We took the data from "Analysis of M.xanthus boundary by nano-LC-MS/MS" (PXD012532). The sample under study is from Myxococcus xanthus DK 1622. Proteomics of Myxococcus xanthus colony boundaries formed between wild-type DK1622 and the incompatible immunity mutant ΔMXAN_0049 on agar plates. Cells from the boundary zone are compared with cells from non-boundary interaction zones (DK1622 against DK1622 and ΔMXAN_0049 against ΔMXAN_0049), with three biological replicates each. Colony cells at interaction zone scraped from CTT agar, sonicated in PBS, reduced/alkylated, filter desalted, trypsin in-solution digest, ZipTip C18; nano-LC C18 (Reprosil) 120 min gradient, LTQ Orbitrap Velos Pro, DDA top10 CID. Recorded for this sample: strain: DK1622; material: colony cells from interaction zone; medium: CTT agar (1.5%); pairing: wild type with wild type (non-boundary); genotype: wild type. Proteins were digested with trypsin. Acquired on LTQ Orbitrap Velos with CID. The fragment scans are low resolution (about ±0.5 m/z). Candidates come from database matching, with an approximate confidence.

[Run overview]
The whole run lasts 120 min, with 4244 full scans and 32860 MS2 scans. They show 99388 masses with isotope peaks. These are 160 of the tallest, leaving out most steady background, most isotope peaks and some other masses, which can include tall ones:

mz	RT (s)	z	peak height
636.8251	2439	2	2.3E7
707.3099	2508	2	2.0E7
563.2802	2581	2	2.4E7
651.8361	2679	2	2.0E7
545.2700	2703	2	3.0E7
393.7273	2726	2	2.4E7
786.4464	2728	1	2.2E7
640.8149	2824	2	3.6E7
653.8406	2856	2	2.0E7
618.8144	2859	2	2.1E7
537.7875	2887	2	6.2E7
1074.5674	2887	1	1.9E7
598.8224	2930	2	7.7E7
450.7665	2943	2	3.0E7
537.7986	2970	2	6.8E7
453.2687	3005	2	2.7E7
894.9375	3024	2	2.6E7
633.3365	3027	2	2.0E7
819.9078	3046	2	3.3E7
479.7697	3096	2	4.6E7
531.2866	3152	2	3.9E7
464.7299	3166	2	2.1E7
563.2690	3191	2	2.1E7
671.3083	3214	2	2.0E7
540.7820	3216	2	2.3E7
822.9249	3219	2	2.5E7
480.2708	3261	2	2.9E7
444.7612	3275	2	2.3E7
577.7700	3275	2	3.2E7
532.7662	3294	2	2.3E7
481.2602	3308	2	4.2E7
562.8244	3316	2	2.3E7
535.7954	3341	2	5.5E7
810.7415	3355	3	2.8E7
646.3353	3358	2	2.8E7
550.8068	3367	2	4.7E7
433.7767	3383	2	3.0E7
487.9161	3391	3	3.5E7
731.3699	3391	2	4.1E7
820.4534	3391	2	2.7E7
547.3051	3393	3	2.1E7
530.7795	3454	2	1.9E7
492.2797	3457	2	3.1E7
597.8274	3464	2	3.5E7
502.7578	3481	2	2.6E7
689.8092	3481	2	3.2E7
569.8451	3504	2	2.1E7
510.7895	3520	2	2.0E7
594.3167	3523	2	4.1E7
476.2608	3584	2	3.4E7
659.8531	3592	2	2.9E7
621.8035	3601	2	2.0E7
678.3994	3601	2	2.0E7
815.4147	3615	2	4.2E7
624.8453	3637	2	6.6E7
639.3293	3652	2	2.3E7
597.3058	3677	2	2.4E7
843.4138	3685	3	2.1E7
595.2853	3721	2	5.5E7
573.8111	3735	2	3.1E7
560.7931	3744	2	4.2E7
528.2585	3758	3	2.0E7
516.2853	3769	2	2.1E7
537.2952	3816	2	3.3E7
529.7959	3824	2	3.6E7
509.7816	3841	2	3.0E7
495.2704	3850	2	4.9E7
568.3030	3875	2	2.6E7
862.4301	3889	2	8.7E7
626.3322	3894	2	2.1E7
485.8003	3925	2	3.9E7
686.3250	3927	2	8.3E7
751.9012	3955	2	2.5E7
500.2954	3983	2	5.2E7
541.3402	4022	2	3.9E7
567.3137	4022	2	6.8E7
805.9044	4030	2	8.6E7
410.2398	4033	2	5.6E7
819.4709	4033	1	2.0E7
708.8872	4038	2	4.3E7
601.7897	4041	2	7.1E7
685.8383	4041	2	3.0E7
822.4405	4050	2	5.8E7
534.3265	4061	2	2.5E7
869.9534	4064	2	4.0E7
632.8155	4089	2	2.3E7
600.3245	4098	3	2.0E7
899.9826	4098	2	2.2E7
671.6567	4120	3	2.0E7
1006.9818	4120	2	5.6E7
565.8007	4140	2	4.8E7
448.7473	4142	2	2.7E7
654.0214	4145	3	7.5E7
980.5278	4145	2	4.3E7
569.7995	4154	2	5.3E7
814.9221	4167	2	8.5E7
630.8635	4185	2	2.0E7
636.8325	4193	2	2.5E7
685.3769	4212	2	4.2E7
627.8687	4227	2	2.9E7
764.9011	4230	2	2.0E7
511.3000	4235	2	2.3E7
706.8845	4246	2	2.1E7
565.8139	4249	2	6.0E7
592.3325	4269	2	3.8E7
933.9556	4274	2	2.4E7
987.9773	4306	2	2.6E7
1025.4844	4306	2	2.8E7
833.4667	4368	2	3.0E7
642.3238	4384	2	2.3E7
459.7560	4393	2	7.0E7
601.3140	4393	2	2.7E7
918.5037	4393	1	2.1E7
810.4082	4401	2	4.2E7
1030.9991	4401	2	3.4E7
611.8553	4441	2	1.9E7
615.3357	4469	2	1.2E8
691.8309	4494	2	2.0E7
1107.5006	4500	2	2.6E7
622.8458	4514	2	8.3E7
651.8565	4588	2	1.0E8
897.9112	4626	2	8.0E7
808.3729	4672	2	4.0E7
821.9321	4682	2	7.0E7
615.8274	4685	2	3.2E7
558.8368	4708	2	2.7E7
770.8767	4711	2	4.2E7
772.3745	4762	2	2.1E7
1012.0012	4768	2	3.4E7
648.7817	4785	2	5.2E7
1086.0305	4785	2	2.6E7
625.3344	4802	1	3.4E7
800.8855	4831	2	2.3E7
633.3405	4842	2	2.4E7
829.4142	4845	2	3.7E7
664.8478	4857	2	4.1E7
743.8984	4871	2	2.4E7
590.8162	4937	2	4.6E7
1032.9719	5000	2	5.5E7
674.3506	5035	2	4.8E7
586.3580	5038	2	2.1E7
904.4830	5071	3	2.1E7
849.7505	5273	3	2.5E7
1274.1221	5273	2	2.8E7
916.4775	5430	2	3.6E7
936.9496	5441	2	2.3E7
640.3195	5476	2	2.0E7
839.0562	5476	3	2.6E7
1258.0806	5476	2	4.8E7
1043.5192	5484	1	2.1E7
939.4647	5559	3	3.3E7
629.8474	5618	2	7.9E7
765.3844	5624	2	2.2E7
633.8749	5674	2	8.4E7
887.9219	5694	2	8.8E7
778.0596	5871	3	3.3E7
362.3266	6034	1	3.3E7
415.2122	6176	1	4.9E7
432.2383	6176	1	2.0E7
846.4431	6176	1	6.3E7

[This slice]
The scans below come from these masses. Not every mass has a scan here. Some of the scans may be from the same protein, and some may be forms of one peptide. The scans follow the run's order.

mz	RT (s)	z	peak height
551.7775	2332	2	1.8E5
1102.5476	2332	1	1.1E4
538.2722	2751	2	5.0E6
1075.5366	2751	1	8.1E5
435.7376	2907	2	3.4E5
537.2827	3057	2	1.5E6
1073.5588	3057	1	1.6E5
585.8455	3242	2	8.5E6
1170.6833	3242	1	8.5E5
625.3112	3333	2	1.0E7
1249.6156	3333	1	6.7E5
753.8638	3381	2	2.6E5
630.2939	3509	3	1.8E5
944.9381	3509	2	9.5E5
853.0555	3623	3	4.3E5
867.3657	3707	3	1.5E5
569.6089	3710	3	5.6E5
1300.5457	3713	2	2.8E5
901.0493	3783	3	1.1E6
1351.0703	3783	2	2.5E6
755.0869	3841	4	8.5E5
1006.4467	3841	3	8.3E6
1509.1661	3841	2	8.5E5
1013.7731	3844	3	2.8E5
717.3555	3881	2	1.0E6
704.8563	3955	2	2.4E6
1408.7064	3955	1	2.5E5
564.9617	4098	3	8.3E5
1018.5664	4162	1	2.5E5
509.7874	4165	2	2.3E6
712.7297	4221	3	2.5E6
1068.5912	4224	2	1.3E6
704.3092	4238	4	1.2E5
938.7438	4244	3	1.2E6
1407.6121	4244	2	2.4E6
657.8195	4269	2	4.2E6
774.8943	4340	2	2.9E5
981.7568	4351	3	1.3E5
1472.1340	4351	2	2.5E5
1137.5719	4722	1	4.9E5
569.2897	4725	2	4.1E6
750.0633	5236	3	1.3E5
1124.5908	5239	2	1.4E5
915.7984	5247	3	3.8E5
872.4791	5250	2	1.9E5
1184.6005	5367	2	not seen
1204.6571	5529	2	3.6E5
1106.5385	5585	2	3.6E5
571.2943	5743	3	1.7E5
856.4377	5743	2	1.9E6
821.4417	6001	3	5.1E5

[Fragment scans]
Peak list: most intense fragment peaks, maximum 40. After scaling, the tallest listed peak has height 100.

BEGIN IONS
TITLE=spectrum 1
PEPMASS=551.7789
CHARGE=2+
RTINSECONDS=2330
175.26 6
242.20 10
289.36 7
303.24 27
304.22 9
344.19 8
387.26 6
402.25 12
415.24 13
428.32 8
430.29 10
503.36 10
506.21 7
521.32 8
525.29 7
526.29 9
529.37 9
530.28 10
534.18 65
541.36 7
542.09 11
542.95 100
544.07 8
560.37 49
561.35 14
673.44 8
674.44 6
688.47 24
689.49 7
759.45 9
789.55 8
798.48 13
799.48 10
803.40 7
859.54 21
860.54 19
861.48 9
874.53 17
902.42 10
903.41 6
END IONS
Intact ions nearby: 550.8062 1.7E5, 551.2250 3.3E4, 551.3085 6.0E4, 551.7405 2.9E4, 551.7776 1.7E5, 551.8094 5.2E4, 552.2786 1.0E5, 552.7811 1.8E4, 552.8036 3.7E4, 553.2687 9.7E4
Best candidate: LDDAQGTLNR
Conf.: 99%
Identified fragments: y1 = 175.26 | y2 = 289.36 | b3 = 344.19 | a4 = 387.26 | y3 = 402.25 | b4 = 415.24 | y4 = 503.36 | b5-H2O = 525.29 | b5-NH3 = 526.29 | p-H2O++ = 542.95 | y5 = 560.37 | y5 13C = 561.35 | y6 = 688.47 | y6 13C = 689.49 | y7 = 759.45 | y8 = 874.53

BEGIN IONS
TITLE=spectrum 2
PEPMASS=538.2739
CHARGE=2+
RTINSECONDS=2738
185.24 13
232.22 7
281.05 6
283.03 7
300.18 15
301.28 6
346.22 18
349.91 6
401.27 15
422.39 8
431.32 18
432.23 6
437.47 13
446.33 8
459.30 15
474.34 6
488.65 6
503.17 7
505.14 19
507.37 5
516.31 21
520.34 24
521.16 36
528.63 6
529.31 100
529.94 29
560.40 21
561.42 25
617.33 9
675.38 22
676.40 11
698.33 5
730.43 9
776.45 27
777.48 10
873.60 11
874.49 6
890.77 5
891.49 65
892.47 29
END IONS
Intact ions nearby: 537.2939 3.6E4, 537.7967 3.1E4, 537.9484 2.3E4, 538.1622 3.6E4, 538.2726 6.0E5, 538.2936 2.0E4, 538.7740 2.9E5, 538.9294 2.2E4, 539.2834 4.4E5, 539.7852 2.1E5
Best candidate: ALDTDTLNGR
Conf.: 99%
Identified fragments: b2 = 185.24 | y2 = 232.22 | b3 = 300.18 | y3 = 346.22 | b4 = 401.27 | y8++ = 446.33 | y4 = 459.30 | b5 = 516.31 | p-H2O++ = 529.31 | y5 = 560.40 | b6 = 617.33 | y6 = 675.38 | y6 13C = 676.40 | b7 = 730.43 | y7 = 776.45 | y7 13C = 777.48 | y8 = 891.49 | y8 13C = 892.47

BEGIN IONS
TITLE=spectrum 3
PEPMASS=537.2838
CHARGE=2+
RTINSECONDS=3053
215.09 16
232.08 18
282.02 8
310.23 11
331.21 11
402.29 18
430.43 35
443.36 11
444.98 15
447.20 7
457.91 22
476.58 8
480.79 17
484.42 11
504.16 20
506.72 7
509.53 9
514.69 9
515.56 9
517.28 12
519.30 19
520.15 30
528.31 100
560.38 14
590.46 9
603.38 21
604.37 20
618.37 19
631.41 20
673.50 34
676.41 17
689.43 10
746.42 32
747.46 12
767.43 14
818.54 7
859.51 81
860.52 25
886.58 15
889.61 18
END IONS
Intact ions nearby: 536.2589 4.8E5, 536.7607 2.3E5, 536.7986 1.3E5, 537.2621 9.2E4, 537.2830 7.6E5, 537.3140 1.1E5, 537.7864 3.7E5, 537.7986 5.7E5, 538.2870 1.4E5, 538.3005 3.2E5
Best candidate: LTLDNDAVGR
Conf.: 99%
Identified fragments: b2 or y2-NH3 = 215.09 | y2 = 232.08 | b3-H2O = 310.23 | y3 = 331.21 | y4 = 402.29 | y8++ = 430.43 | b4 = 443.36 | y9++ = 480.79 | y5 = 517.28 | p-H2O++ = 528.31 | y6 = 631.41 | y7 = 746.42 | y7 13C = 747.46 | y8 = 859.51 | y8 13C = 860.52

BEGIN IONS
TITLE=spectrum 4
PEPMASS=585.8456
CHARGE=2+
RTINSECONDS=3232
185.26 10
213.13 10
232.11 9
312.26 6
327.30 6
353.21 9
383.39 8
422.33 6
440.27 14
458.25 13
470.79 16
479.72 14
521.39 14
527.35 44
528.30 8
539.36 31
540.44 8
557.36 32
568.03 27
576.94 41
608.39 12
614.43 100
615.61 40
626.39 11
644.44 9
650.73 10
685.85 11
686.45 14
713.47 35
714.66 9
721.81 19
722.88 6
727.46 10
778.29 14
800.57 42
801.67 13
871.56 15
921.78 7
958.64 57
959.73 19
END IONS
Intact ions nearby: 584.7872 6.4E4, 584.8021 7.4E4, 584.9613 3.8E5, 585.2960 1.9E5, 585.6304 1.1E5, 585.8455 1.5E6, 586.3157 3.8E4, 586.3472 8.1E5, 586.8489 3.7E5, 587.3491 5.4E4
Best candidate: VLSASVSPVVGR
Conf.: 99%
Identified fragments: a2 = 185.26 | b2 = 213.13 | y2 = 232.11 | b4-H2O = 353.21 | b5-H2O = 440.27 | b5 = 458.25 | y10++ = 479.72 | y5 = 527.35 | y5 13C = 528.30 | b6-H2O = 539.36 | b6-H2O 13C = 540.44 | b6 = 557.36 | p-H2O++ = 576.94 | y6 = 614.43 | y6 13C = 615.61 | b7-H2O = 626.39 | b7 = 644.44 | y7 = 713.47 | y7 13C = 714.66 | y8 = 800.57 | y8 13C = 801.67 | y9 = 871.56 | b10-H2O = 921.78 | y10 = 958.64 | y10 13C = 959.73

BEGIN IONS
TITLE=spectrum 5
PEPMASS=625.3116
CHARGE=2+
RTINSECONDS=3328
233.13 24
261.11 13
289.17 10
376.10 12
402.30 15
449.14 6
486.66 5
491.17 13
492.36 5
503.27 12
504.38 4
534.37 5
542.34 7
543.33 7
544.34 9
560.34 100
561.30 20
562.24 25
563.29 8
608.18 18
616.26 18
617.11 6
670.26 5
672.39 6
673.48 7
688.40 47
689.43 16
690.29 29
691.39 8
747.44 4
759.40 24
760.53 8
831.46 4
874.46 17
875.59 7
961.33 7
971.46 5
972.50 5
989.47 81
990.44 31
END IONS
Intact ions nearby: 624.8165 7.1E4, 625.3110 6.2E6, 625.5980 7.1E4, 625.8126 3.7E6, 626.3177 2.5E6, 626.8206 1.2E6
Compared with scan 1, the neutral mass is about 147.07 Da heavier. Recurring here: that scan's y2, y3, y4, y5, y6, y7 and y8. Moved by the same mass: scan 1's b3 to 491.17 (b4 here), b4 to 562.24 (b5 here).
Best candidate: FLDDAQGTLNR
Conf.: 99%
Identified fragments: a2 = 233.13 | b2 = 261.11 | y2 = 289.17 | b3 = 376.10 | y3 = 402.30 | b4 = 491.17 | b4 13C = 492.36 | y4 = 503.27 | y4 13C = 504.38 | y5-H2O = 542.34 | b5-H2O = 544.34 | y5 = 560.34 | y5 13C = 561.30 | b5 = 562.24 | b5 13C = 563.29 | p-H2O++ = 616.26 | y6-H2O = 670.26 | b6-H2O = 672.39 | y6 = 688.40 | y6 13C = 689.43 | b6 = 690.29 | b6 13C = 691.39 | b7 = 747.44 | y7 = 759.40 | y7 13C = 760.53 | b8-NH3 = 831.46 | y8 = 874.46 | y8 13C = 875.59 | b9 = 961.33 | y9-H2O = 971.46 | y9 = 989.47 | y9 13C = 990.44

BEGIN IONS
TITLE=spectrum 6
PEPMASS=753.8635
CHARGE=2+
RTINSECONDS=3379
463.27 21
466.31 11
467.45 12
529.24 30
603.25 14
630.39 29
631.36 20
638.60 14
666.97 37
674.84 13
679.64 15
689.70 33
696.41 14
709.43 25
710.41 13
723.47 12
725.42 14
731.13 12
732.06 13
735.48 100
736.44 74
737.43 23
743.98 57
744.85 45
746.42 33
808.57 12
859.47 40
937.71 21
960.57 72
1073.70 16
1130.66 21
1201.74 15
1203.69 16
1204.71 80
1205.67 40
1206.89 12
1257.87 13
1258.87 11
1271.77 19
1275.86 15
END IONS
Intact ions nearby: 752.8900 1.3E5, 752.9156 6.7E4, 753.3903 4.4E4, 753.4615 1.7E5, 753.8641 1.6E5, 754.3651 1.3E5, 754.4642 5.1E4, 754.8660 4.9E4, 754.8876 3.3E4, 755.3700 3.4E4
Compared with scan 3, this peptide measures about 433.16 Da heavier. Shared peaks include scan 3's y6, y7 and y8.
Best candidate: GTM[Oxidation]AGLTLDNDAVGR
Conf.: 99%
Identified fragments: b6-H2O = 529.24 | b7-H2O = 630.39 | y6 = 631.36 | y13++ = 674.84 | y14++ = 725.42 | y7 = 746.42 | y8 = 859.47 | y9 = 960.57 | y10 = 1073.70 | y11 = 1130.66 | y12 = 1201.74

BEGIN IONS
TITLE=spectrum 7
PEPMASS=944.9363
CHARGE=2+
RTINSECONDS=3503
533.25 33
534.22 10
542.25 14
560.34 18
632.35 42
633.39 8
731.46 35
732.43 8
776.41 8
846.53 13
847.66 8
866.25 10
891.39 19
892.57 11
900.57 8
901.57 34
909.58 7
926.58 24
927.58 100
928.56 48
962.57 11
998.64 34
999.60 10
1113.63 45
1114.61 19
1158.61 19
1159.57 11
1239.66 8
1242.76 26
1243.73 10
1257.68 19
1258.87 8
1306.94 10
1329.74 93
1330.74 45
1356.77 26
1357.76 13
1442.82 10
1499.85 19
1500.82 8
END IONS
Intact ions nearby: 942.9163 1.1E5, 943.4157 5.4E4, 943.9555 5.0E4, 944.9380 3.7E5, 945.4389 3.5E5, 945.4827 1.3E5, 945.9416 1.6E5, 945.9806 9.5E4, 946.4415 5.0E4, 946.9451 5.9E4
Best candidate: ASC[Carbamidomethyl]AGISEDAPVVVDENR
Conf.: 99%
Identified fragments: y4 = 533.25 | y4 13C = 534.22 | b6-H2O = 542.25 | b6 = 560.34 | y5 = 632.35 | y5 13C = 633.39 | y6 = 731.46 | y6 13C = 732.43 | b8 = 776.41 | y16++ = 866.25 | b9 = 891.39 | b9 13C = 892.57 | y17-H2O++ = 900.57 | y8 = 927.58 | y8 13C = 928.56 | b10 = 962.57 | y9 = 998.64 | y9 13C = 999.60 | y10 = 1113.63 | y10 13C = 1114.61 | b12 = 1158.61 | b12 13C = 1159.57 | b13-H2O = 1239.66 | y11 = 1242.76 | y11 13C = 1243.73 | b13 = 1257.68 | b13 13C = 1258.87 | y12 = 1329.74 | y12 13C = 1330.74 | b14 = 1356.77 | b14 13C = 1357.76 | y13 = 1442.82 | y14 = 1499.85 | y14 13C = 1500.82

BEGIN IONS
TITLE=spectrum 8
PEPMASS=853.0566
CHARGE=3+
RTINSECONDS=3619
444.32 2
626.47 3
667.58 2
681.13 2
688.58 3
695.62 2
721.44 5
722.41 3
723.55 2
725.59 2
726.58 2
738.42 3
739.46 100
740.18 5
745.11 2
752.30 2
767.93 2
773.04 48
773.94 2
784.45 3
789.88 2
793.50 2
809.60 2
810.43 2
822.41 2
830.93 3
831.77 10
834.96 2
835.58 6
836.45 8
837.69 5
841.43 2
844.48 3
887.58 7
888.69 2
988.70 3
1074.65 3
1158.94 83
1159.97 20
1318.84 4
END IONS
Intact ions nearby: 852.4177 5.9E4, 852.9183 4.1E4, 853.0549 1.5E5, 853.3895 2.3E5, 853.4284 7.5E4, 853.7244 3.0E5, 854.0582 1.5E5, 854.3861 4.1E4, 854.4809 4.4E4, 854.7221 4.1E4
Best candidate: IQPAC[Carbamidomethyl]DVGPTASPHGDLFC[Carbamidomethyl]SSQGR
Conf.: 70%
Identified fragments: y12++ = 681.13 | y22+++ = 773.04 | b7 = 784.45 | y15++ = 810.43 | y17++ = 887.58 | y20++ = 1074.65 | y22++ = 1158.94

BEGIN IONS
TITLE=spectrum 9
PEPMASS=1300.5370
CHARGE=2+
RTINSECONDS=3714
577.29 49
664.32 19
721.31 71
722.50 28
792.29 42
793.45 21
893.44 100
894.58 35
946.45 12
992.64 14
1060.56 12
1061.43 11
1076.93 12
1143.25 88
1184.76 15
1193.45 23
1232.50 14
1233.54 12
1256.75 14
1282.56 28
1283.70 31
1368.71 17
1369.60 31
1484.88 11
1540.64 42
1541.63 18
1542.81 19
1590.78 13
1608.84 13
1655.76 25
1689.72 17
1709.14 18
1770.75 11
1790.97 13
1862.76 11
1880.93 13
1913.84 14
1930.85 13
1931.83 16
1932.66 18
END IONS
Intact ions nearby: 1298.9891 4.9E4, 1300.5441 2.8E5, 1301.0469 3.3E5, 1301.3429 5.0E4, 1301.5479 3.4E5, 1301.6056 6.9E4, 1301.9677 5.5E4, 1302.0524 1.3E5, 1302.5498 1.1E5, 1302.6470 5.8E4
Best candidate: ITTPDAAC[Carbamidomethyl]DDGDTC[Carbamidomethyl]DVTAGSPTFGR
Conf.: 99%
Identified fragments: y5 = 577.29 | y6 = 664.32 | y7 = 721.31 | y7 13C = 722.50 | y8 = 792.29 | y8 13C = 793.45 | y9 = 893.44 | y9 13C = 894.58 | y10 = 992.64 | b10 = 1060.56 | y22++ = 1143.25 | y23++ = 1193.45 | b12 = 1232.50 | b12 13C = 1233.54 | y13 = 1368.71 | y15 = 1540.64 | y15 13C = 1541.63 | y16 = 1655.76 | b16-H2O = 1689.72 | y17 = 1770.75 | y18 = 1930.85 | y18 13C = 1931.83

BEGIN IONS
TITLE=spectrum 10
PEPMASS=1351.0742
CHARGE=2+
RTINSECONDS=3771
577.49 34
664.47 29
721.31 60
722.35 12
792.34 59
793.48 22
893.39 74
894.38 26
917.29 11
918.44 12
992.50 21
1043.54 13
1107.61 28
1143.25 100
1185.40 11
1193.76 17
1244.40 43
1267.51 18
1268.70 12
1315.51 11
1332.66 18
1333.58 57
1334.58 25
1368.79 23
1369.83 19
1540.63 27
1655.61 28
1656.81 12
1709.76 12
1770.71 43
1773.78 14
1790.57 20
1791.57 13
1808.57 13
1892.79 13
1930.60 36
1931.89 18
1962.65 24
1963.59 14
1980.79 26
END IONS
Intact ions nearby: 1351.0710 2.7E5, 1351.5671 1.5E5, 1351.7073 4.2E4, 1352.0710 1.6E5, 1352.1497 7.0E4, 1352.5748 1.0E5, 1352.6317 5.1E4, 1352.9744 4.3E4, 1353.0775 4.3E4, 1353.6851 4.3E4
Compared with scan 9, the neutral mass is about 101.07 Da heavier. The peaks in common include scan 9's y10, y13, y15, y16, y17, y18, y22++ and y23++. Moved by the same mass: that scan's b12 to 1333.58 (b13 here).
Best candidate: TITTPDAAC[Carbamidomethyl]DDGDTC[Carbamidomethyl]DVTAGSPTFGR
Conf.: 99%
Identified fragments: y5 = 577.49 | y6 = 664.47 | y7 = 721.31 | y7 13C = 722.35 | y8 = 792.34 | y8 13C = 793.48 | y9 = 893.39 | y9 13C = 894.38 | y10 = 992.50 | y11 = 1107.61 | y22++ = 1143.25 | y23++ = 1193.76 | y24++ = 1244.40 | y12 = 1267.51 | y12 13C = 1268.70 | b13-H2O = 1315.51 | b13 = 1333.58 | b13 13C = 1334.58 | y13 = 1368.79 | y13 13C = 1369.83 | y15 = 1540.63 | y16 = 1655.61 | y17 = 1770.71 | b17-H2O = 1790.57 | b17-H2O 13C = 1791.57 | b17 = 1808.57 | y18 = 1930.60 | b19 = 1980.79

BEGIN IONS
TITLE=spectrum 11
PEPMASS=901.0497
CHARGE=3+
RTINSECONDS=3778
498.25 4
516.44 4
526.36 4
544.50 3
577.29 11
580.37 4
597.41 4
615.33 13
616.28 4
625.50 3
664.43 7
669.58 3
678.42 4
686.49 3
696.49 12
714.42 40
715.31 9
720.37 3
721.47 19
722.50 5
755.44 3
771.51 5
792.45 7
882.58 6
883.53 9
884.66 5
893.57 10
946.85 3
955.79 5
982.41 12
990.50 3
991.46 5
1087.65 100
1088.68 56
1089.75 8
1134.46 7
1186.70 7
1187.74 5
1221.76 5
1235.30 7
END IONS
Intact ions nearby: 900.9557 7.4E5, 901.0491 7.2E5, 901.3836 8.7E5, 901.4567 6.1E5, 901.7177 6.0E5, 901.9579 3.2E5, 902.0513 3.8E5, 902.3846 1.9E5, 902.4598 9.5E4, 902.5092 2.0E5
Same neutral mass as scan 10, in a different charge state and at about the same time. Recurring here: scan 10's y5, y6, y7, y8 and y9.
Best candidate: TITTPDAAC[Carbamidomethyl]DDGDTC[Carbamidomethyl]DVTAGSPTFGR
Conf.: 60%
Identified fragments: y5 = 577.29 | y6 = 664.43 | y7 = 721.47 | y7 13C = 722.50 | b8 = 771.51 | y8 = 792.45 | y9 = 893.57

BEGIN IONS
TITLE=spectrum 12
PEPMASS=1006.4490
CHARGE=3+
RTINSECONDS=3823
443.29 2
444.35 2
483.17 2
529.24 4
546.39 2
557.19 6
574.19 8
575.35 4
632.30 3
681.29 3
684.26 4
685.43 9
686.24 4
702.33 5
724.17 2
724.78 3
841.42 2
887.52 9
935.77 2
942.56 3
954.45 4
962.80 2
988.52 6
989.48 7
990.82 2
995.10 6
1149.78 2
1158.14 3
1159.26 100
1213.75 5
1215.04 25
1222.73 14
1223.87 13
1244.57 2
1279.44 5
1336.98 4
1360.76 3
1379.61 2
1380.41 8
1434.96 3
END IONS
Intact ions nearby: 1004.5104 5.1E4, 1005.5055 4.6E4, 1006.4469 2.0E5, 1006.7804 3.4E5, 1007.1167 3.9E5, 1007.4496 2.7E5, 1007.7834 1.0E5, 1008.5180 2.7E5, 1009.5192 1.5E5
Best candidate: C[Carbamidomethyl]VSNIQPAC[Carbamidomethyl]DVGPTASPHGDLFC[Carbamidomethyl]SSQGR
Conf.: 90%
Identified fragments: b4-H2O = 443.29 | b5-NH3 = 557.19 | b5 = 574.19 | y11++ = 632.30 | b6-H2O = 684.26 | b6-NH3 = 685.43 | b6-NH3 13C = 686.24 | b6 = 702.33 | y7 = 841.42 | y17++ = 887.52 | y8 = 954.45 | y23++ = 1222.73 | b11 = 1244.57 | y12 = 1360.76 | y26++ = 1379.61

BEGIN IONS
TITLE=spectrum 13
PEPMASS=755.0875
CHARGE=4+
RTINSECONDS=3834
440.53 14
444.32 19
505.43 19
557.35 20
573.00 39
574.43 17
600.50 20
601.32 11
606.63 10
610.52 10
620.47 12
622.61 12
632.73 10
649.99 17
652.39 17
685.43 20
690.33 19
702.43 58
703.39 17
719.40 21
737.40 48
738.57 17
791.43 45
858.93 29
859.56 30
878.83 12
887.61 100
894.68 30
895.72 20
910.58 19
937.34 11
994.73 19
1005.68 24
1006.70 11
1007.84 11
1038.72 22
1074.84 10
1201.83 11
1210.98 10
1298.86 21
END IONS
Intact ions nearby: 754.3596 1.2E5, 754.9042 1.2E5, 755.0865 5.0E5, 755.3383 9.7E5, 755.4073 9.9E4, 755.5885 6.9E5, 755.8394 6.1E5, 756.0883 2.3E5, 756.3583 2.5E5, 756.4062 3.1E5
The same neutral mass as scan 12, at another charge and at about the same time. Recurring here: scan 12's b5, b6 and y17++.
Best candidate: C[Carbamidomethyl]VSNIQPAC[Carbamidomethyl]DVGPTASPHGDLFC[Carbamidomethyl]SSQGR
Conf.: 90%
Identified fragments: y16+++ = 573.00 | b5 = 574.43 | b6 = 702.43 | b6 13C = 703.39 | y16++ = 858.93 | y17++ = 887.61 | y19++ = 994.73 | y20++ = 1074.84

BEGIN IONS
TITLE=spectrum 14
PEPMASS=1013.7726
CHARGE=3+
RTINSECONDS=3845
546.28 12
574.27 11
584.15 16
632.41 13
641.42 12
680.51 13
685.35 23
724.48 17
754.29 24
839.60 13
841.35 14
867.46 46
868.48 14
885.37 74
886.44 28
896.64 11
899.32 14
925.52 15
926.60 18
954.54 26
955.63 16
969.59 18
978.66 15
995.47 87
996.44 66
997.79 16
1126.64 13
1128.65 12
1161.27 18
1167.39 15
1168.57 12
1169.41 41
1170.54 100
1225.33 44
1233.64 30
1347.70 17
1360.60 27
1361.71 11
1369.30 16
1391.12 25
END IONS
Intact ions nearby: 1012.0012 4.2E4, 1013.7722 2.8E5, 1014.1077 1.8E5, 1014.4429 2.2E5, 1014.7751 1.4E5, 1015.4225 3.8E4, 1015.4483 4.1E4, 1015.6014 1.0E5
Best candidate: C[Carbamidomethyl]VSNIQPAC[Carbamidomethyl]DVGPTASPHGDLFC[Carbamidomethyl]SSQGR, carrying a sodium ion in place of a proton (+21.982 Da) at an undetermined site
Conf.: 40%
Identified fragments: a5 = 546.28 | b5 = 574.27 | y11++ = 632.41 | b6-NH3 = 685.35 | y7 = 841.35 | y8 = 954.54 | y8 13C = 955.63 | y10 = 1126.64 | b10 = 1167.39 | b10 13C = 1168.57 | y22++ = 1169.41 | y23++ = 1233.64 | y12 = 1360.60 | y12 13C = 1361.71

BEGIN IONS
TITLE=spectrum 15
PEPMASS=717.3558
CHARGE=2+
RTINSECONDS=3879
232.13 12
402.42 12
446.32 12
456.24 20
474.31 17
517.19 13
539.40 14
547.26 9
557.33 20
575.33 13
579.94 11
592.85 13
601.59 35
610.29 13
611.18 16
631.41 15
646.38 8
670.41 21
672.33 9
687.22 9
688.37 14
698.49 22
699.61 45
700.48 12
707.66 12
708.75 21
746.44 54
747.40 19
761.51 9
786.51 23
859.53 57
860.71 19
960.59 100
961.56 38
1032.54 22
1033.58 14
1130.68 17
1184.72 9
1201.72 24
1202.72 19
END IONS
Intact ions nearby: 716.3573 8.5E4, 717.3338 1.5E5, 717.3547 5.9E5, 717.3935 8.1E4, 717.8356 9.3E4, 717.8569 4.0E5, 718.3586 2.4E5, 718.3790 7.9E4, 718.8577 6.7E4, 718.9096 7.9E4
Relative to scan 3, the neutral mass is about 360.14 Da heavier. Recurring here: that scan's y2, y4, y6, y7 and y8.
Best candidate: TMAGLTLDNDAVGR
Conf.: 99%
Identified fragments: y2 = 232.13 | y4 = 402.42 | a5 = 446.32 | b5-H2O = 456.24 | b5 = 474.31 | b6-H2O = 557.33 | b6 = 575.33 | y12++ = 601.59 | y6 = 631.41 | b7-H2O = 670.41 | b7 = 688.37 | p-H2O++ = 708.75 | y7 = 746.44 | y7 13C = 747.40 | y8 = 859.53 | y8 13C = 860.71 | y9 = 960.59 | y9 13C = 961.56 | b10 = 1032.54 | b10 13C = 1033.58 | y11 = 1130.68 | y12-NH3 or b12-H2O = 1184.72 | y12 = 1201.72

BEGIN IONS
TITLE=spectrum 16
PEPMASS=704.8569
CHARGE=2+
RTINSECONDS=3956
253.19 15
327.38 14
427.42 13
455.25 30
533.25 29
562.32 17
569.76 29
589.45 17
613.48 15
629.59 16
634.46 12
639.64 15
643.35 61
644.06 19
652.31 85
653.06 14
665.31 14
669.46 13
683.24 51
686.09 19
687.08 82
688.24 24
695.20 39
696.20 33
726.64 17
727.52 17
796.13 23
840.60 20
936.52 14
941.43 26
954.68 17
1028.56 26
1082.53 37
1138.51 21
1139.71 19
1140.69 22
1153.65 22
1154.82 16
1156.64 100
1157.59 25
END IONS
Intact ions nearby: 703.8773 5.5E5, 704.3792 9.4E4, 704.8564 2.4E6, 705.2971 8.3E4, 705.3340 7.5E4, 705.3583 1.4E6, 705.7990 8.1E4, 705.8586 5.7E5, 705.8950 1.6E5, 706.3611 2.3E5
Best candidate: LAAAGAGTLNTSQFS
Conf.: 99%
Identified fragments: y2 = 253.19 | b4 = 327.38 | a6 = 427.42 | b6 = 455.25 | b8 = 613.48 | y6-H2O = 665.31 | y6 = 683.24 | b9 = 726.64 | b10 = 840.60 | y9-H2O = 936.52 | b11 = 941.43 | y9 = 954.68 | b12 = 1028.56 | y11 = 1082.53 | b13-H2O = 1138.51 | y12 = 1153.65 | y12 13C = 1154.82 | b13 = 1156.64 | b13 13C = 1157.59

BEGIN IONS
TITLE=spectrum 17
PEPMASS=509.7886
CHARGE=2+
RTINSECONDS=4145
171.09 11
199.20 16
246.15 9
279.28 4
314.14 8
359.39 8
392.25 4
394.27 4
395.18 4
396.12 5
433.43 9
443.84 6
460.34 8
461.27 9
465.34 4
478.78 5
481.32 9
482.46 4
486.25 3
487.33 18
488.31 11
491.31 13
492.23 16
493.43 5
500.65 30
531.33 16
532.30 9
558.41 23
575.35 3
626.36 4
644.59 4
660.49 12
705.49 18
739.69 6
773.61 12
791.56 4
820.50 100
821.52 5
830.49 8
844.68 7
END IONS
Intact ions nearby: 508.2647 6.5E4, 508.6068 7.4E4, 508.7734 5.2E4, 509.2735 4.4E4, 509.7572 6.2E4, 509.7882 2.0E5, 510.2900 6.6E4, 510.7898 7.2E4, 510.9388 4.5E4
Best candidate: VVDFAQLAR
Conf.: 99%
Identified fragments: b2 = 199.20 | y2 = 246.15 | b3 = 314.14 | y3 = 359.39 | y8++ = 460.34 | b4 = 461.27 | y4 = 487.33 | y5 = 558.41 | b6 = 660.49 | y6 = 705.49 | b7 = 773.61 | y7 = 820.50 | y7 13C = 821.52

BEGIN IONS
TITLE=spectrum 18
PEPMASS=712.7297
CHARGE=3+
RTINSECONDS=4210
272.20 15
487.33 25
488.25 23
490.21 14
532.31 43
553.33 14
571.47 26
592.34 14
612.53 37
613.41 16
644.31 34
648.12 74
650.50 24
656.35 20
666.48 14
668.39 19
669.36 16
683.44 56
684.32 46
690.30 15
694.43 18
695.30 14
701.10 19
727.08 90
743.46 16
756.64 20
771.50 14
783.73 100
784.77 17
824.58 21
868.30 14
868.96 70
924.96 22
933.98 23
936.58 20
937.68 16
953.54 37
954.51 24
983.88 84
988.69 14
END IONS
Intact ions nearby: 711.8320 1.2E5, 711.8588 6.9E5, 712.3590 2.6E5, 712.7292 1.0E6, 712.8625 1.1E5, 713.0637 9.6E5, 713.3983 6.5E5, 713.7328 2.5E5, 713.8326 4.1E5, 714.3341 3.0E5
Best candidate: AVTEGLISAANRPLVGVSEPR
Conf.: 99%
Identified fragments: y2 or b3 = 272.20 | y4 = 488.25 | b6-H2O = 553.33 | b12++ = 592.34 | y11++ = 612.53 | y6 = 644.31 | y12++ = 648.12 | y19+++ or a7 = 656.35 | b7-H2O = 666.48 | y13++ = 683.44 | y14++ = 727.08 | y7 or a8 = 743.46 | b8 = 771.50 | y15++ = 783.73 | y17++ or b18++ = 868.30 | y9 = 953.54 | y9 13C = 954.51 | y19++ = 983.88

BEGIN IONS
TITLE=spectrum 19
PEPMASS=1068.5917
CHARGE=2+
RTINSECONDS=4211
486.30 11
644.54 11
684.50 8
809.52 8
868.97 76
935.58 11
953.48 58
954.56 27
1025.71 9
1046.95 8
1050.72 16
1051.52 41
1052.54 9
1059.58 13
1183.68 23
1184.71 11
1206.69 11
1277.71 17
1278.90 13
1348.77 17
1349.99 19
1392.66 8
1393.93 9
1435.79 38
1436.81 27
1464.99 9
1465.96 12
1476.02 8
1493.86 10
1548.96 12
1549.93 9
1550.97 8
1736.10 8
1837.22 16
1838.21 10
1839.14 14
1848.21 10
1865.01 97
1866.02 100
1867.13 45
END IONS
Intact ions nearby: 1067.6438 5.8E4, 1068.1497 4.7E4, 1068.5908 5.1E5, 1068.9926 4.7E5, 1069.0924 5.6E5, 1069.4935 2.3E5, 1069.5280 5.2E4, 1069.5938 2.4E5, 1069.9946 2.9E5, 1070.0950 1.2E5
Best candidate: AVTEGLISAANRPLVGVSEPR
Conf.: 90%
Identified fragments: b7 = 684.50 | y17++ or b18++ = 868.97 | y9-H2O = 935.58 | y9 = 953.48 | y9 13C = 954.56 | p-H2O++ = 1059.58 | b12 = 1183.68 | b12 13C = 1184.71 | y11-NH3 = 1206.69 | y12-NH3 = 1277.71 | y12-NH3 13C = 1278.90 | y13-NH3 = 1348.77 | y14-NH3 = 1435.79 | y14-NH3 13C = 1436.81 | b15-NH3 = 1476.02 | y17 or b18 = 1736.10 | y18 = 1865.01 | y18 13C = 1866.02

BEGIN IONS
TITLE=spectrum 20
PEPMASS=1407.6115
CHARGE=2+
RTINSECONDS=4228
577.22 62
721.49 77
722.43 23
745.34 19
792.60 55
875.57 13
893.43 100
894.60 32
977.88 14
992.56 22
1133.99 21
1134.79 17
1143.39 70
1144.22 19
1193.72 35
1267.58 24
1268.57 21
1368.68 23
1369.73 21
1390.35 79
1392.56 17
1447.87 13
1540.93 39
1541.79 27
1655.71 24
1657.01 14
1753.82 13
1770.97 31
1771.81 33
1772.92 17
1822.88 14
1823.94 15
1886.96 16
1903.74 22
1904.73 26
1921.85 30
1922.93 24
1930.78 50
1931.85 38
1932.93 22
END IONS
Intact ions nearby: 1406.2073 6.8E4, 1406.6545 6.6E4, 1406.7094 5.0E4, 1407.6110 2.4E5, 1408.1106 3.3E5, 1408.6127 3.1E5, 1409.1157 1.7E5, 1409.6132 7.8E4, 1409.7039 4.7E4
Against scan 10, the neutral mass is about 113.07 Da heavier. Shared peaks include that scan's y12, y13, y15, y16, y17, y18, y22++ and y23++. Moved by the same mass: that scan's b17 to 1921.85 (b18 here).
Best candidate: LTITTPDAAC[Carbamidomethyl]DDGDTC[Carbamidomethyl]DVTAGSPTFGR
Conf.: 99%
Identified fragments: y5 = 577.22 | y7 = 721.49 | y7 13C = 722.43 | y8 = 792.60 | y9-H2O = 875.57 | y9 = 893.43 | y9 13C = 894.60 | y10 = 992.56 | y22-H2O++ = 1133.99 | y22++ = 1143.39 | y23++ = 1193.72 | y12 = 1267.58 | y12 13C = 1268.57 | y13 = 1368.68 | y13 13C = 1369.73 | y15 = 1540.93 | y15 13C = 1541.79 | y16 = 1655.71 | y17-NH3 = 1753.82 | y17 = 1770.97 | y17 13C = 1771.81 | b17 = 1822.88 | b17 13C = 1823.94 | b18-H2O = 1903.74 | b18-H2O 13C = 1904.73 | b18 = 1921.85 | b18 13C = 1922.93 | y18 = 1930.78 | y18 13C = 1931.85

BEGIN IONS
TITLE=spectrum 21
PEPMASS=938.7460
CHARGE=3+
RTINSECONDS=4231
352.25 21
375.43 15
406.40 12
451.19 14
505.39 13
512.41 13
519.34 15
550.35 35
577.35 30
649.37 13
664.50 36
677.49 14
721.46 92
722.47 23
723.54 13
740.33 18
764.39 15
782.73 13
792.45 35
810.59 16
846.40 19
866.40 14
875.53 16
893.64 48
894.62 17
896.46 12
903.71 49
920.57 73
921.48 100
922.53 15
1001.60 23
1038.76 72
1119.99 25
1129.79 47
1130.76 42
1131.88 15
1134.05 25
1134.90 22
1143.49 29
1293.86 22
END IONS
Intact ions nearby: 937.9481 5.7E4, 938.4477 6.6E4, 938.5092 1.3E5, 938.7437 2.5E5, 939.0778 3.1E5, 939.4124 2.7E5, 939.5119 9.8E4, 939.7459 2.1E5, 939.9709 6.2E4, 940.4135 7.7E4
The same neutral mass as scan 20, in a different charge state and at about the same time. The peaks in common include that scan's y5, y7, y8 and y9.
Best candidate: LTITTPDAAC[Carbamidomethyl]DDGDTC[Carbamidomethyl]DVTAGSPTFGR
Conf.: 60%
Identified fragments: b5-H2O = 512.41 | y5 = 577.35 | y6 = 664.50 | y7 = 721.46 | y7 13C = 722.47 | y8 = 792.45 | y9-H2O = 875.53 | y9 = 893.64 | y9 13C = 894.62 | y19++ = 1001.60 | b20-H2O++ = 1038.76 | y22-H2O++ = 1134.05

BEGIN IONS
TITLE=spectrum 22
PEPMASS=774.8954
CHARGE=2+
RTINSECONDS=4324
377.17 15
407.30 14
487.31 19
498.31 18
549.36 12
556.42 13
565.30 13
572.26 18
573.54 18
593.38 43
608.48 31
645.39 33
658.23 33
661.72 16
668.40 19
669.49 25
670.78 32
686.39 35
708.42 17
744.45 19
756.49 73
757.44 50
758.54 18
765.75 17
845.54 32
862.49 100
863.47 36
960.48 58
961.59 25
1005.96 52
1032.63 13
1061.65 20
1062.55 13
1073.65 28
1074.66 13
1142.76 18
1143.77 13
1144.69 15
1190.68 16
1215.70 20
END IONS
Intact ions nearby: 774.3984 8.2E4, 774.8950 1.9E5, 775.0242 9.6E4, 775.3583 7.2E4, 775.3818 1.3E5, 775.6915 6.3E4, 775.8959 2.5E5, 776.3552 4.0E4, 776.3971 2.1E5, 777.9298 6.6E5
Best candidate: YAVAAIDTVFHGER
Conf.: 99%
Identified fragments: y4 = 498.31 | y11++ = 608.48 | y5 = 645.39 | y12++ = 658.23 | b7-H2O = 686.39 | y6 = 744.45 | y7 = 845.54 | y8 = 960.48 | y8 13C = 961.59 | y9 = 1073.65 | y9 13C = 1074.66 | y10 = 1144.69 | y11 = 1215.70

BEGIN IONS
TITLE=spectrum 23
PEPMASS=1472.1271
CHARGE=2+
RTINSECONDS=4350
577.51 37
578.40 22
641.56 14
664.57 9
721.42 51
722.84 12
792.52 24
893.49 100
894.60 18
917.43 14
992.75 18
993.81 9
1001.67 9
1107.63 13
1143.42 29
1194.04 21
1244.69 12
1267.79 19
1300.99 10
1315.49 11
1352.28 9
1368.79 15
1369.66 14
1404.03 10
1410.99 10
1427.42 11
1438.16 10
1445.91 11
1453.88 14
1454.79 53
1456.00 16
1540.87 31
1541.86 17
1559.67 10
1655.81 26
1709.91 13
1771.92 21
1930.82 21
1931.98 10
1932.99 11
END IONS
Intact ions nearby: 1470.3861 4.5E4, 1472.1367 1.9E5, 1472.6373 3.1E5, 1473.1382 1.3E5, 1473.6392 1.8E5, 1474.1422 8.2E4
Against scan 20, this peptide measures about 129.03 Da heavier. Recurring here: scan 20's y9, y10, y12, y13, y15, y16, y18 and y22++.
Best candidate: ELTITTPDAAC[Carbamidomethyl]DDGDTC[Carbamidomethyl]DVTAGSPTFGR
Conf.: 99%
Identified fragments: y5 = 577.51 | b6-H2O = 641.56 | y6 = 664.57 | y7 = 721.42 | y8 = 792.52 | y9 = 893.49 | y9 13C = 894.60 | y10 = 992.75 | y10 13C = 993.81 | y19++ = 1001.67 | y11 = 1107.63 | y22++ = 1143.42 | y12 = 1267.79 | y25++ = 1300.99 | y13 = 1368.79 | y13 13C = 1369.66 | y15 = 1540.87 | y15 13C = 1541.86 | y16 = 1655.81 | y18 = 1930.82 | y18 13C = 1931.98

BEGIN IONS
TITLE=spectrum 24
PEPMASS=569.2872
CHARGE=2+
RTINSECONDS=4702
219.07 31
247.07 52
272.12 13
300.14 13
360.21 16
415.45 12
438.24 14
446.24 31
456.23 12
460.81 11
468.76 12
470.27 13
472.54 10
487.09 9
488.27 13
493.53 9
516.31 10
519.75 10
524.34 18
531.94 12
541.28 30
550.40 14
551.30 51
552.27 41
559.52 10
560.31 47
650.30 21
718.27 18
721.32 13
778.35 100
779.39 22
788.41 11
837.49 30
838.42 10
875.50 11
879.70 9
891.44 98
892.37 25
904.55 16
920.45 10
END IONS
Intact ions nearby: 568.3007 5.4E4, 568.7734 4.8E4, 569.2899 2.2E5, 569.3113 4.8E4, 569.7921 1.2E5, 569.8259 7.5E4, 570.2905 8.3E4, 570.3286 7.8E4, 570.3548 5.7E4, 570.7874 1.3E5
Best candidate: VFIGAYHSPF
Conf.: 99%
Identified fragments: a2 = 219.07 | b2 = 247.07 | b3 = 360.21 | b8++ = 438.24 | y8++ = 446.24 | b5-H2O = 470.27 | y4 = 487.09 | b5 = 488.27 | y9++ = 519.75 | p-H2O++ = 560.31 | y5 = 650.30 | y6 = 721.32 | y7 = 778.35 | y7 13C = 779.39 | b7 = 788.41 | b8 = 875.50 | y8 = 891.44 | y8 13C = 892.37

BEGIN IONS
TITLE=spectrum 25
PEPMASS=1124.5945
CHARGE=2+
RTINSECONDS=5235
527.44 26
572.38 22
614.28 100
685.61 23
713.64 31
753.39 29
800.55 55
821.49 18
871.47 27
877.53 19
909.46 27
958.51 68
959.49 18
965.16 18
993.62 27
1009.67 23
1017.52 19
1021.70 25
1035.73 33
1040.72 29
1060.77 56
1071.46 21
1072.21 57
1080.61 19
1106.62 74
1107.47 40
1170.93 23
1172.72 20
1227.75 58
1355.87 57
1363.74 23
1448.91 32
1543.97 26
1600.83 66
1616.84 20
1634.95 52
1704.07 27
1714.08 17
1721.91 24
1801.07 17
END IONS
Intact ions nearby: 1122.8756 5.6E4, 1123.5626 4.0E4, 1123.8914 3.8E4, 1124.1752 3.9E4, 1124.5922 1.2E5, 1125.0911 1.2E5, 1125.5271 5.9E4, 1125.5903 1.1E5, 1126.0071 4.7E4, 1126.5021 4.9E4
Compared with scan 4, the neutral mass is about 1077.50 Da heavier. The peaks in common include scan 4's y5, y6, y7, y8, y9 and y10. Shifted by that mass: that scan's b6 to 1634.95 (b17 here), b7 to 1721.91 (b18 here).
Best candidate: YVGQSLGGMQGVLSASVSPVVGR
Conf.: 99%
Identified fragments: y5 = 527.44 | y6 = 614.28 | y7 = 713.64 | y8 = 800.55 | y9 = 871.47 | y10 = 958.51 | y10 13C = 959.49 | y20++ = 965.16 | a10 or y21++ = 993.62 | b10 = 1021.70 | y11 = 1071.46 | y12 = 1170.93 | y13 = 1227.75 | y14 = 1355.87 | b15 = 1448.91 | y16 = 1543.97 | y17 = 1600.83 | b17-H2O = 1616.84 | b17 = 1634.95 | b18-H2O = 1704.07 | y18 = 1714.08 | b18 = 1721.91 | y19 = 1801.07

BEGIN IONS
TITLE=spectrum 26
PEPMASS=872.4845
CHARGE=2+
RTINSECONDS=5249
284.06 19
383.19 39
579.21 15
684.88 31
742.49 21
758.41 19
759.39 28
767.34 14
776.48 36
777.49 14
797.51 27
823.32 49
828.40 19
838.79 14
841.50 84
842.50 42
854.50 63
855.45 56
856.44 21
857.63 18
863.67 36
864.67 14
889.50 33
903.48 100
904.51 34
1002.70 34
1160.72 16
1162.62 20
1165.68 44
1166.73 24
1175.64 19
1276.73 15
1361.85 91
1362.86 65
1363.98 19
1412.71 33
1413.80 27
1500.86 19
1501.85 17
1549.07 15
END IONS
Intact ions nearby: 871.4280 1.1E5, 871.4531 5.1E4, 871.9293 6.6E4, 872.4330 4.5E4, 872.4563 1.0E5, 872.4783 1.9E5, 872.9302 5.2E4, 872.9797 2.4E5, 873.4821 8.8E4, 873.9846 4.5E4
Best candidate: VPADPVYLLDQTATIK
Conf.: 90%
Identified fragments: b4 = 383.19 | b6 = 579.21 | b7 = 742.49 | y7-H2O = 758.41 | y7-NH3 = 759.39 | y7 = 776.48 | y7 13C = 777.49 | y15++ = 823.32 | p-H2O++ = 863.67 | y8 = 889.50 | y9 = 1002.70 | y10 = 1165.68 | y10 13C = 1166.73 | y12 = 1361.85 | y12 13C = 1362.86

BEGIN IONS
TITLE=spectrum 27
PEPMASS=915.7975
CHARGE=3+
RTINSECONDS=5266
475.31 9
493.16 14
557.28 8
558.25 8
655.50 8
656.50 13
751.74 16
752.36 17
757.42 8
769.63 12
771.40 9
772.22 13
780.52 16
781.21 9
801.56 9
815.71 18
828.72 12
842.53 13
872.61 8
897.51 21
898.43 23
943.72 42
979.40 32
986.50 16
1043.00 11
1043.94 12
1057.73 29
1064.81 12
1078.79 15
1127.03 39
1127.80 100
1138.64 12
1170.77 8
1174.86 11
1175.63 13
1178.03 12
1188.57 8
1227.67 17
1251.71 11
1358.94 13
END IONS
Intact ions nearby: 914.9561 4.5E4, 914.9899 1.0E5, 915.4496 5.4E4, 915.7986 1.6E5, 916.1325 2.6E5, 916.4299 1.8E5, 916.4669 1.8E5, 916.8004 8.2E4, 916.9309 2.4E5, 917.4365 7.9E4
Best candidate: MLFTPAGAAPADGYPVVIYGHGLTGNR
Conf.: 90%
Identified fragments: b4-H2O = 475.31 | b4 = 493.16 | b8-H2O or b16-H2O++ = 771.40 | b16++ = 780.52 | b9-H2O = 842.53 | y26+++ = 872.61 | y18++ = 943.72 | y19++ = 979.40 | y21++ = 1043.00 | y22++ = 1078.79 | y23++ = 1127.03 | y24++ = 1178.03

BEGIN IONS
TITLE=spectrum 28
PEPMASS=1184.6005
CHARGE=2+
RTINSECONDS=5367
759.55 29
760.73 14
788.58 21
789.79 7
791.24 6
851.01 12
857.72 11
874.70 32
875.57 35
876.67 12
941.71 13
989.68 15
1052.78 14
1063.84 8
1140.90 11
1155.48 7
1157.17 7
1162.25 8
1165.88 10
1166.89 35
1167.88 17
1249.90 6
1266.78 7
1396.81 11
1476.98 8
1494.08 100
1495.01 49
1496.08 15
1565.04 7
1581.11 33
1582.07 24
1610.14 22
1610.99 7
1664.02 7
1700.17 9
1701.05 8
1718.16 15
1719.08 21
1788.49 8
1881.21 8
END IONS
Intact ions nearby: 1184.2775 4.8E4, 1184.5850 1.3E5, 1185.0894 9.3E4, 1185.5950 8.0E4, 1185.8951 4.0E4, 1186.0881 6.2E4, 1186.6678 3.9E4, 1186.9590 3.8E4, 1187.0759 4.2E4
Relative to scan 5, this peptide measures about 1118.58 Da heavier. Recurring here: that scan's y7, y8 and y9. Moved by the same mass: that scan's b4 to 1610.14 (b14 here).
Best candidate: VFIGAYHSPFFLDDAQGTLNR
Conf.: 90%
Identified fragments: y7 = 759.55 | b7 = 788.58 | y14++ = 791.24 | b8-H2O or y8-NH3 = 857.72 | y8 = 874.70 | b8 = 875.57 | b8 13C = 876.67 | y9 = 989.68 | y19-H2O++ = 1052.78 | y11 = 1249.90 | b11 = 1266.78 | y12 = 1396.81 | y13 = 1494.08 | y14 = 1581.11 | y14 13C = 1582.07 | b14 = 1610.14 | b14 13C = 1610.99 | b15-NH3 = 1664.02 | y15-H2O = 1700.17 | y15-H2O 13C = 1701.05 | y15 = 1718.16 | y16 = 1881.21

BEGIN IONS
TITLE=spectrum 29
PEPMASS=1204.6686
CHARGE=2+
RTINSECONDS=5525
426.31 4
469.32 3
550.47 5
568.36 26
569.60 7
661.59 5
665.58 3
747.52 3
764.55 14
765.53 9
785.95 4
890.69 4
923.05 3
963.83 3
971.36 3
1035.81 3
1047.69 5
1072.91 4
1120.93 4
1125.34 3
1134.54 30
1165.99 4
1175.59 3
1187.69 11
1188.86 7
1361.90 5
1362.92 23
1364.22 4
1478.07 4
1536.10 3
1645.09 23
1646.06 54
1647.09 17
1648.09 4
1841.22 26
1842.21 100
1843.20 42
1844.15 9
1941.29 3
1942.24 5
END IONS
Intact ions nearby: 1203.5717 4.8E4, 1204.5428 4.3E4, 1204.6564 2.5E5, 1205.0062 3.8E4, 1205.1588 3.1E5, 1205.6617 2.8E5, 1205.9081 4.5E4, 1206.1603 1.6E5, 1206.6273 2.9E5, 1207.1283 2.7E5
Relative to scan 26, the neutral mass is about 664.37 Da heavier. Recurring here: that scan's y10 and y12. Shifted by that mass: that scan's b4 to 1047.69 (b11 here).
Best candidate: AAPTQVPVPADPVYLLDQTATIK
Conf.: 75%
Identified fragments: b5 = 469.32 | b6-H2O = 550.47 | b6 = 568.36 | y6 = 661.59 | b7 = 665.58 | b8-NH3 = 747.52 | b8 = 764.55 | b8 13C = 765.53 | b11 = 1047.69 | y10 = 1165.99 | y12 = 1361.90 | y15 = 1645.09 | y17 = 1841.22

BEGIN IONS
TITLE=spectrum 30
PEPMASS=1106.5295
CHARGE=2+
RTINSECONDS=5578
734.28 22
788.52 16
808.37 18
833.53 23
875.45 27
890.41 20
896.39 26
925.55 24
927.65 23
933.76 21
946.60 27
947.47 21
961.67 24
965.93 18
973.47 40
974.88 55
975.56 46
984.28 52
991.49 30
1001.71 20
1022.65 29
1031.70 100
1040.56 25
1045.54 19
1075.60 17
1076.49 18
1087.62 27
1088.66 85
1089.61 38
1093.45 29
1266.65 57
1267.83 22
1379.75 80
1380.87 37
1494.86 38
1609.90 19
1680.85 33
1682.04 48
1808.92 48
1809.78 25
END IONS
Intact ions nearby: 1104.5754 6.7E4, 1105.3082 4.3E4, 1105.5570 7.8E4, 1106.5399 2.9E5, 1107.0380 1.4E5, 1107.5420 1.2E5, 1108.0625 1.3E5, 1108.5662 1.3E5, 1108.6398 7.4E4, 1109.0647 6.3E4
Against scan 28, this peptide measures about 156.14 Da lighter. Shared peaks include that scan's b7, b8, b11 and b14. Moved by the same mass: that scan's y9 to 833.53 (y8 here), y11 to 1093.45 (y10 here).
Best candidate: VFIGAYHSPFFLDDAQGTLN
Conf.: 99%
Identified fragments: b7 = 788.52 | y8 = 833.53 | b8 = 875.45 | b17++ = 933.76 | y9 = 946.60 | b18++ = 984.28 | b19++ = 1040.56 | y10-H2O = 1075.60 | y10-NH3 = 1076.49 | y10 = 1093.45 | b11 = 1266.65 | b11 13C = 1267.83 | b12 = 1379.75 | b12 13C = 1380.87 | b13 = 1494.86 | b14 = 1609.90 | b15 = 1680.85 | b16 = 1808.92 | b16 13C = 1809.78

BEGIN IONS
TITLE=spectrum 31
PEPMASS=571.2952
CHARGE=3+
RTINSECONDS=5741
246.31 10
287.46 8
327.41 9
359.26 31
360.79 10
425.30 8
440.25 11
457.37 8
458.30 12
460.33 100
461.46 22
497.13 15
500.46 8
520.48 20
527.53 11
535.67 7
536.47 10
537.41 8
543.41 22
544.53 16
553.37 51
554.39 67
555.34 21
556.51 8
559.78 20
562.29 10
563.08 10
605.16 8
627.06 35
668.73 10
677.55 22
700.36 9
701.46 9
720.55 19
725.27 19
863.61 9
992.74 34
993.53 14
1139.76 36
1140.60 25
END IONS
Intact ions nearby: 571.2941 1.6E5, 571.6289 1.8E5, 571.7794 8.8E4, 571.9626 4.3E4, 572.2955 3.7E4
Best candidate: APGTPEFYEFITLAR
Conf.: 99%
Identified fragments: y2 = 246.31 | y5++ = 287.46 | b4 = 327.41 | y3 = 359.26 | y6++ = 360.79 | y7++ = 425.30 | y4 = 460.33 | y4 13C = 461.46 | b9++ = 497.13 | b6 = 553.37 | b11++ = 627.06 | b12++ = 677.55 | b7 = 700.36 | y6 = 720.55 | b8 = 863.61 | b9 = 992.74 | b10 = 1139.76 | b10 13C = 1140.60

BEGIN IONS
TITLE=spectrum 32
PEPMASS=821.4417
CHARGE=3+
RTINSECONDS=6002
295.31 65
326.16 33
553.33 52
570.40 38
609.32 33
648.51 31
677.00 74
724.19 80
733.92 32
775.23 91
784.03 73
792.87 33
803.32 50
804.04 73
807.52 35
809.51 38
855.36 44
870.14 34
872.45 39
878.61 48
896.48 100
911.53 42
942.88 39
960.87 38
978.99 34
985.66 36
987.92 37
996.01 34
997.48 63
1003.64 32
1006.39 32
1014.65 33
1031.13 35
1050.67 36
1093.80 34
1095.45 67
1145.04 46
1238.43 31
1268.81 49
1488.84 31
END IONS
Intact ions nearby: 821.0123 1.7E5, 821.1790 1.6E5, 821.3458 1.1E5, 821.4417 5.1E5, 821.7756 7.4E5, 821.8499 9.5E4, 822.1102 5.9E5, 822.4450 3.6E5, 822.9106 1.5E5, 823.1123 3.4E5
Best candidate: TALNAVGGDLVDILLTATDSTFVR
Conf.: 60%
Identified fragments: b6 = 570.40 | y5 = 609.32 | b14++ = 677.00 | y6 = 724.19 | b16++ = 784.03 | b18++ = 870.14 | y8 = 896.48 | y9 = 997.48 | b22++ = 1095.45 | b23++ = 1145.04

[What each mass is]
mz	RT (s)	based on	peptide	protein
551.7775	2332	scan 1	LDDAQGTLNR	Lipoprotein (Q1CWS1)
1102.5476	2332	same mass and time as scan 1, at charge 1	LDDAQGTLNR	Lipoprotein (Q1CWS1)
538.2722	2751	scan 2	ALDTDTLNGR	Lipoprotein (Q1CWS1)
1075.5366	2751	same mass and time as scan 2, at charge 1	ALDTDTLNGR	Lipoprotein (Q1CWS1)
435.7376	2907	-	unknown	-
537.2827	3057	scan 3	LTLDNDAVGR	Lipoprotein (Q1CWS1)
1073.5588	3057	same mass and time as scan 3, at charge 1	LTLDNDAVGR	Lipoprotein (Q1CWS1)
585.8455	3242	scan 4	VLSASVSPVVGR	Lipoprotein (Q1CWS1)
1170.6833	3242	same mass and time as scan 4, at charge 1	VLSASVSPVVGR	Lipoprotein (Q1CWS1)
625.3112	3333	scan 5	FLDDAQGTLNR	Lipoprotein (Q1CWS1)
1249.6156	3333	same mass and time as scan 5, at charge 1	FLDDAQGTLNR	Lipoprotein (Q1CWS1)
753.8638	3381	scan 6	GTM[Oxidation]AGLTLDNDAVGR	Lipoprotein (Q1CWS1)
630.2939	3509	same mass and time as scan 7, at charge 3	ASC[Carbamidomethyl]AGISEDAPVVVDENR	Lipoprotein (Q1CWS1)
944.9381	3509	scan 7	ASC[Carbamidomethyl]AGISEDAPVVVDENR	Lipoprotein (Q1CWS1)
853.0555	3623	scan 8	IQPAC[Carbamidomethyl]DVGPTASPHGDLFC[Carbamidomethyl]SSQGR (uncertain)	Lipoprotein (Q1CWS1), if the peptide is right
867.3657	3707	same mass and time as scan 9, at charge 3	ITTPDAAC[Carbamidomethyl]DDGDTC[Carbamidomethyl]DVTAGSPTFGR	Lipoprotein (Q1CWS1)
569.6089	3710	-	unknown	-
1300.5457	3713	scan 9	ITTPDAAC[Carbamidomethyl]DDGDTC[Carbamidomethyl]DVTAGSPTFGR	Lipoprotein (Q1CWS1)
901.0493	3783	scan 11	TITTPDAAC[Carbamidomethyl]DDGDTC[Carbamidomethyl]DVTAGSPTFGR (uncertain)	Lipoprotein (Q1CWS1), if the peptide is right
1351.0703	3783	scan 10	TITTPDAAC[Carbamidomethyl]DDGDTC[Carbamidomethyl]DVTAGSPTFGR	Lipoprotein (Q1CWS1)
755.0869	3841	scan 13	C[Carbamidomethyl]VSNIQPAC[Carbamidomethyl]DVGPTASPHGDLFC[Carbamidomethyl]SSQGR	Lipoprotein (Q1CWS1)
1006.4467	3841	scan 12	C[Carbamidomethyl]VSNIQPAC[Carbamidomethyl]DVGPTASPHGDLFC[Carbamidomethyl]SSQGR	Lipoprotein (Q1CWS1)
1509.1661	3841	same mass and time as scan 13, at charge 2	C[Carbamidomethyl]VSNIQPAC[Carbamidomethyl]DVGPTASPHGDLFC[Carbamidomethyl]SSQGR	Lipoprotein (Q1CWS1)
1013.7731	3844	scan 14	C[Carbamidomethyl]VSNIQPAC[Carbamidomethyl]DVGPTASPHGDLFC[Carbamidomethyl]SSQGR and a sodium ion in place of a proton (+21.982 Da), position not fixed by the fragments (only a guess)	Lipoprotein (Q1CWS1), if the peptide is right
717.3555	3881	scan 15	TMAGLTLDNDAVGR	Lipoprotein (Q1CWS1)
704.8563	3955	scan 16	LAAAGAGTLNTSQFS	Lipoprotein (Q1CWS1)
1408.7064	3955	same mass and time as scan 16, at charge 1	LAAAGAGTLNTSQFS	Lipoprotein (Q1CWS1)
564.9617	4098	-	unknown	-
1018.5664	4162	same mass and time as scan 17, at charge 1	VVDFAQLAR	Lipoprotein (Q1CWS1)
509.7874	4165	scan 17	VVDFAQLAR	Lipoprotein (Q1CWS1)
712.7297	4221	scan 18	AVTEGLISAANRPLVGVSEPR	Lipoprotein (Q1CWS1)
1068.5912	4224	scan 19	AVTEGLISAANRPLVGVSEPR	Lipoprotein (Q1CWS1)
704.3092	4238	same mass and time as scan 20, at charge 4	LTITTPDAAC[Carbamidomethyl]DDGDTC[Carbamidomethyl]DVTAGSPTFGR	Lipoprotein (Q1CWS1)
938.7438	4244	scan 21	LTITTPDAAC[Carbamidomethyl]DDGDTC[Carbamidomethyl]DVTAGSPTFGR (uncertain)	Lipoprotein (Q1CWS1), if the peptide is right
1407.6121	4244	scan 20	LTITTPDAAC[Carbamidomethyl]DDGDTC[Carbamidomethyl]DVTAGSPTFGR	Lipoprotein (Q1CWS1)
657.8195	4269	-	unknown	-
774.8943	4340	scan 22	YAVAAIDTVFHGER	Lipoprotein (Q1CWS1)
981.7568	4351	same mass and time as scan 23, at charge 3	ELTITTPDAAC[Carbamidomethyl]DDGDTC[Carbamidomethyl]DVTAGSPTFGR	Lipoprotein (Q1CWS1)
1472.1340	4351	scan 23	ELTITTPDAAC[Carbamidomethyl]DDGDTC[Carbamidomethyl]DVTAGSPTFGR	Lipoprotein (Q1CWS1)
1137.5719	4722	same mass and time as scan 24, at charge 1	VFIGAYHSPF	Lipoprotein (Q1CWS1)
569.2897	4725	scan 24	VFIGAYHSPF	Lipoprotein (Q1CWS1)
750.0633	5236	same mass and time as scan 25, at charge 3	YVGQSLGGMQGVLSASVSPVVGR	Lipoprotein (Q1CWS1)
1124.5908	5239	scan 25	YVGQSLGGMQGVLSASVSPVVGR	Lipoprotein (Q1CWS1)
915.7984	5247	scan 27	MLFTPAGAAPADGYPVVIYGHGLTGNR	Lipoprotein (Q1CWS1)
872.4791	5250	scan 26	VPADPVYLLDQTATIK	Lipoprotein (Q1CWS1)
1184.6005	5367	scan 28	VFIGAYHSPFFLDDAQGTLNR	Lipoprotein (Q1CWS1)
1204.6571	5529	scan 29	AAPTQVPVPADPVYLLDQTATIK (uncertain)	Lipoprotein (Q1CWS1), if the peptide is right
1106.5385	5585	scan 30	VFIGAYHSPFFLDDAQGTLN	Lipoprotein (Q1CWS1)
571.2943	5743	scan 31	APGTPEFYEFITLAR	Lipoprotein (Q1CWS1)
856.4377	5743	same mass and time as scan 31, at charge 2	APGTPEFYEFITLAR	Lipoprotein (Q1CWS1)
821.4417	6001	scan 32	TALNAVGGDLVDILLTATDSTFVR (uncertain)	Lipoprotein (Q1CWS1), if the peptide is right

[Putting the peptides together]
- Scans 1, 2, 3, 4, 5, 6, 7, 9, 10, 12, 13, 15, 16, 17, 18, 19, 20, 22, 23, 24, 25, 26, 27, 28, 30 and 31: 24 peptides of Lipoprotein (MXAN_7039, Q1CWS1). These scans cover residues 535-586, 597-623, 638-669, 674-729, 782-838, 877-891 and 932-952 of its 1015 residues. Scans 8, 11, 14, 21, 29 and 32 may belong here too.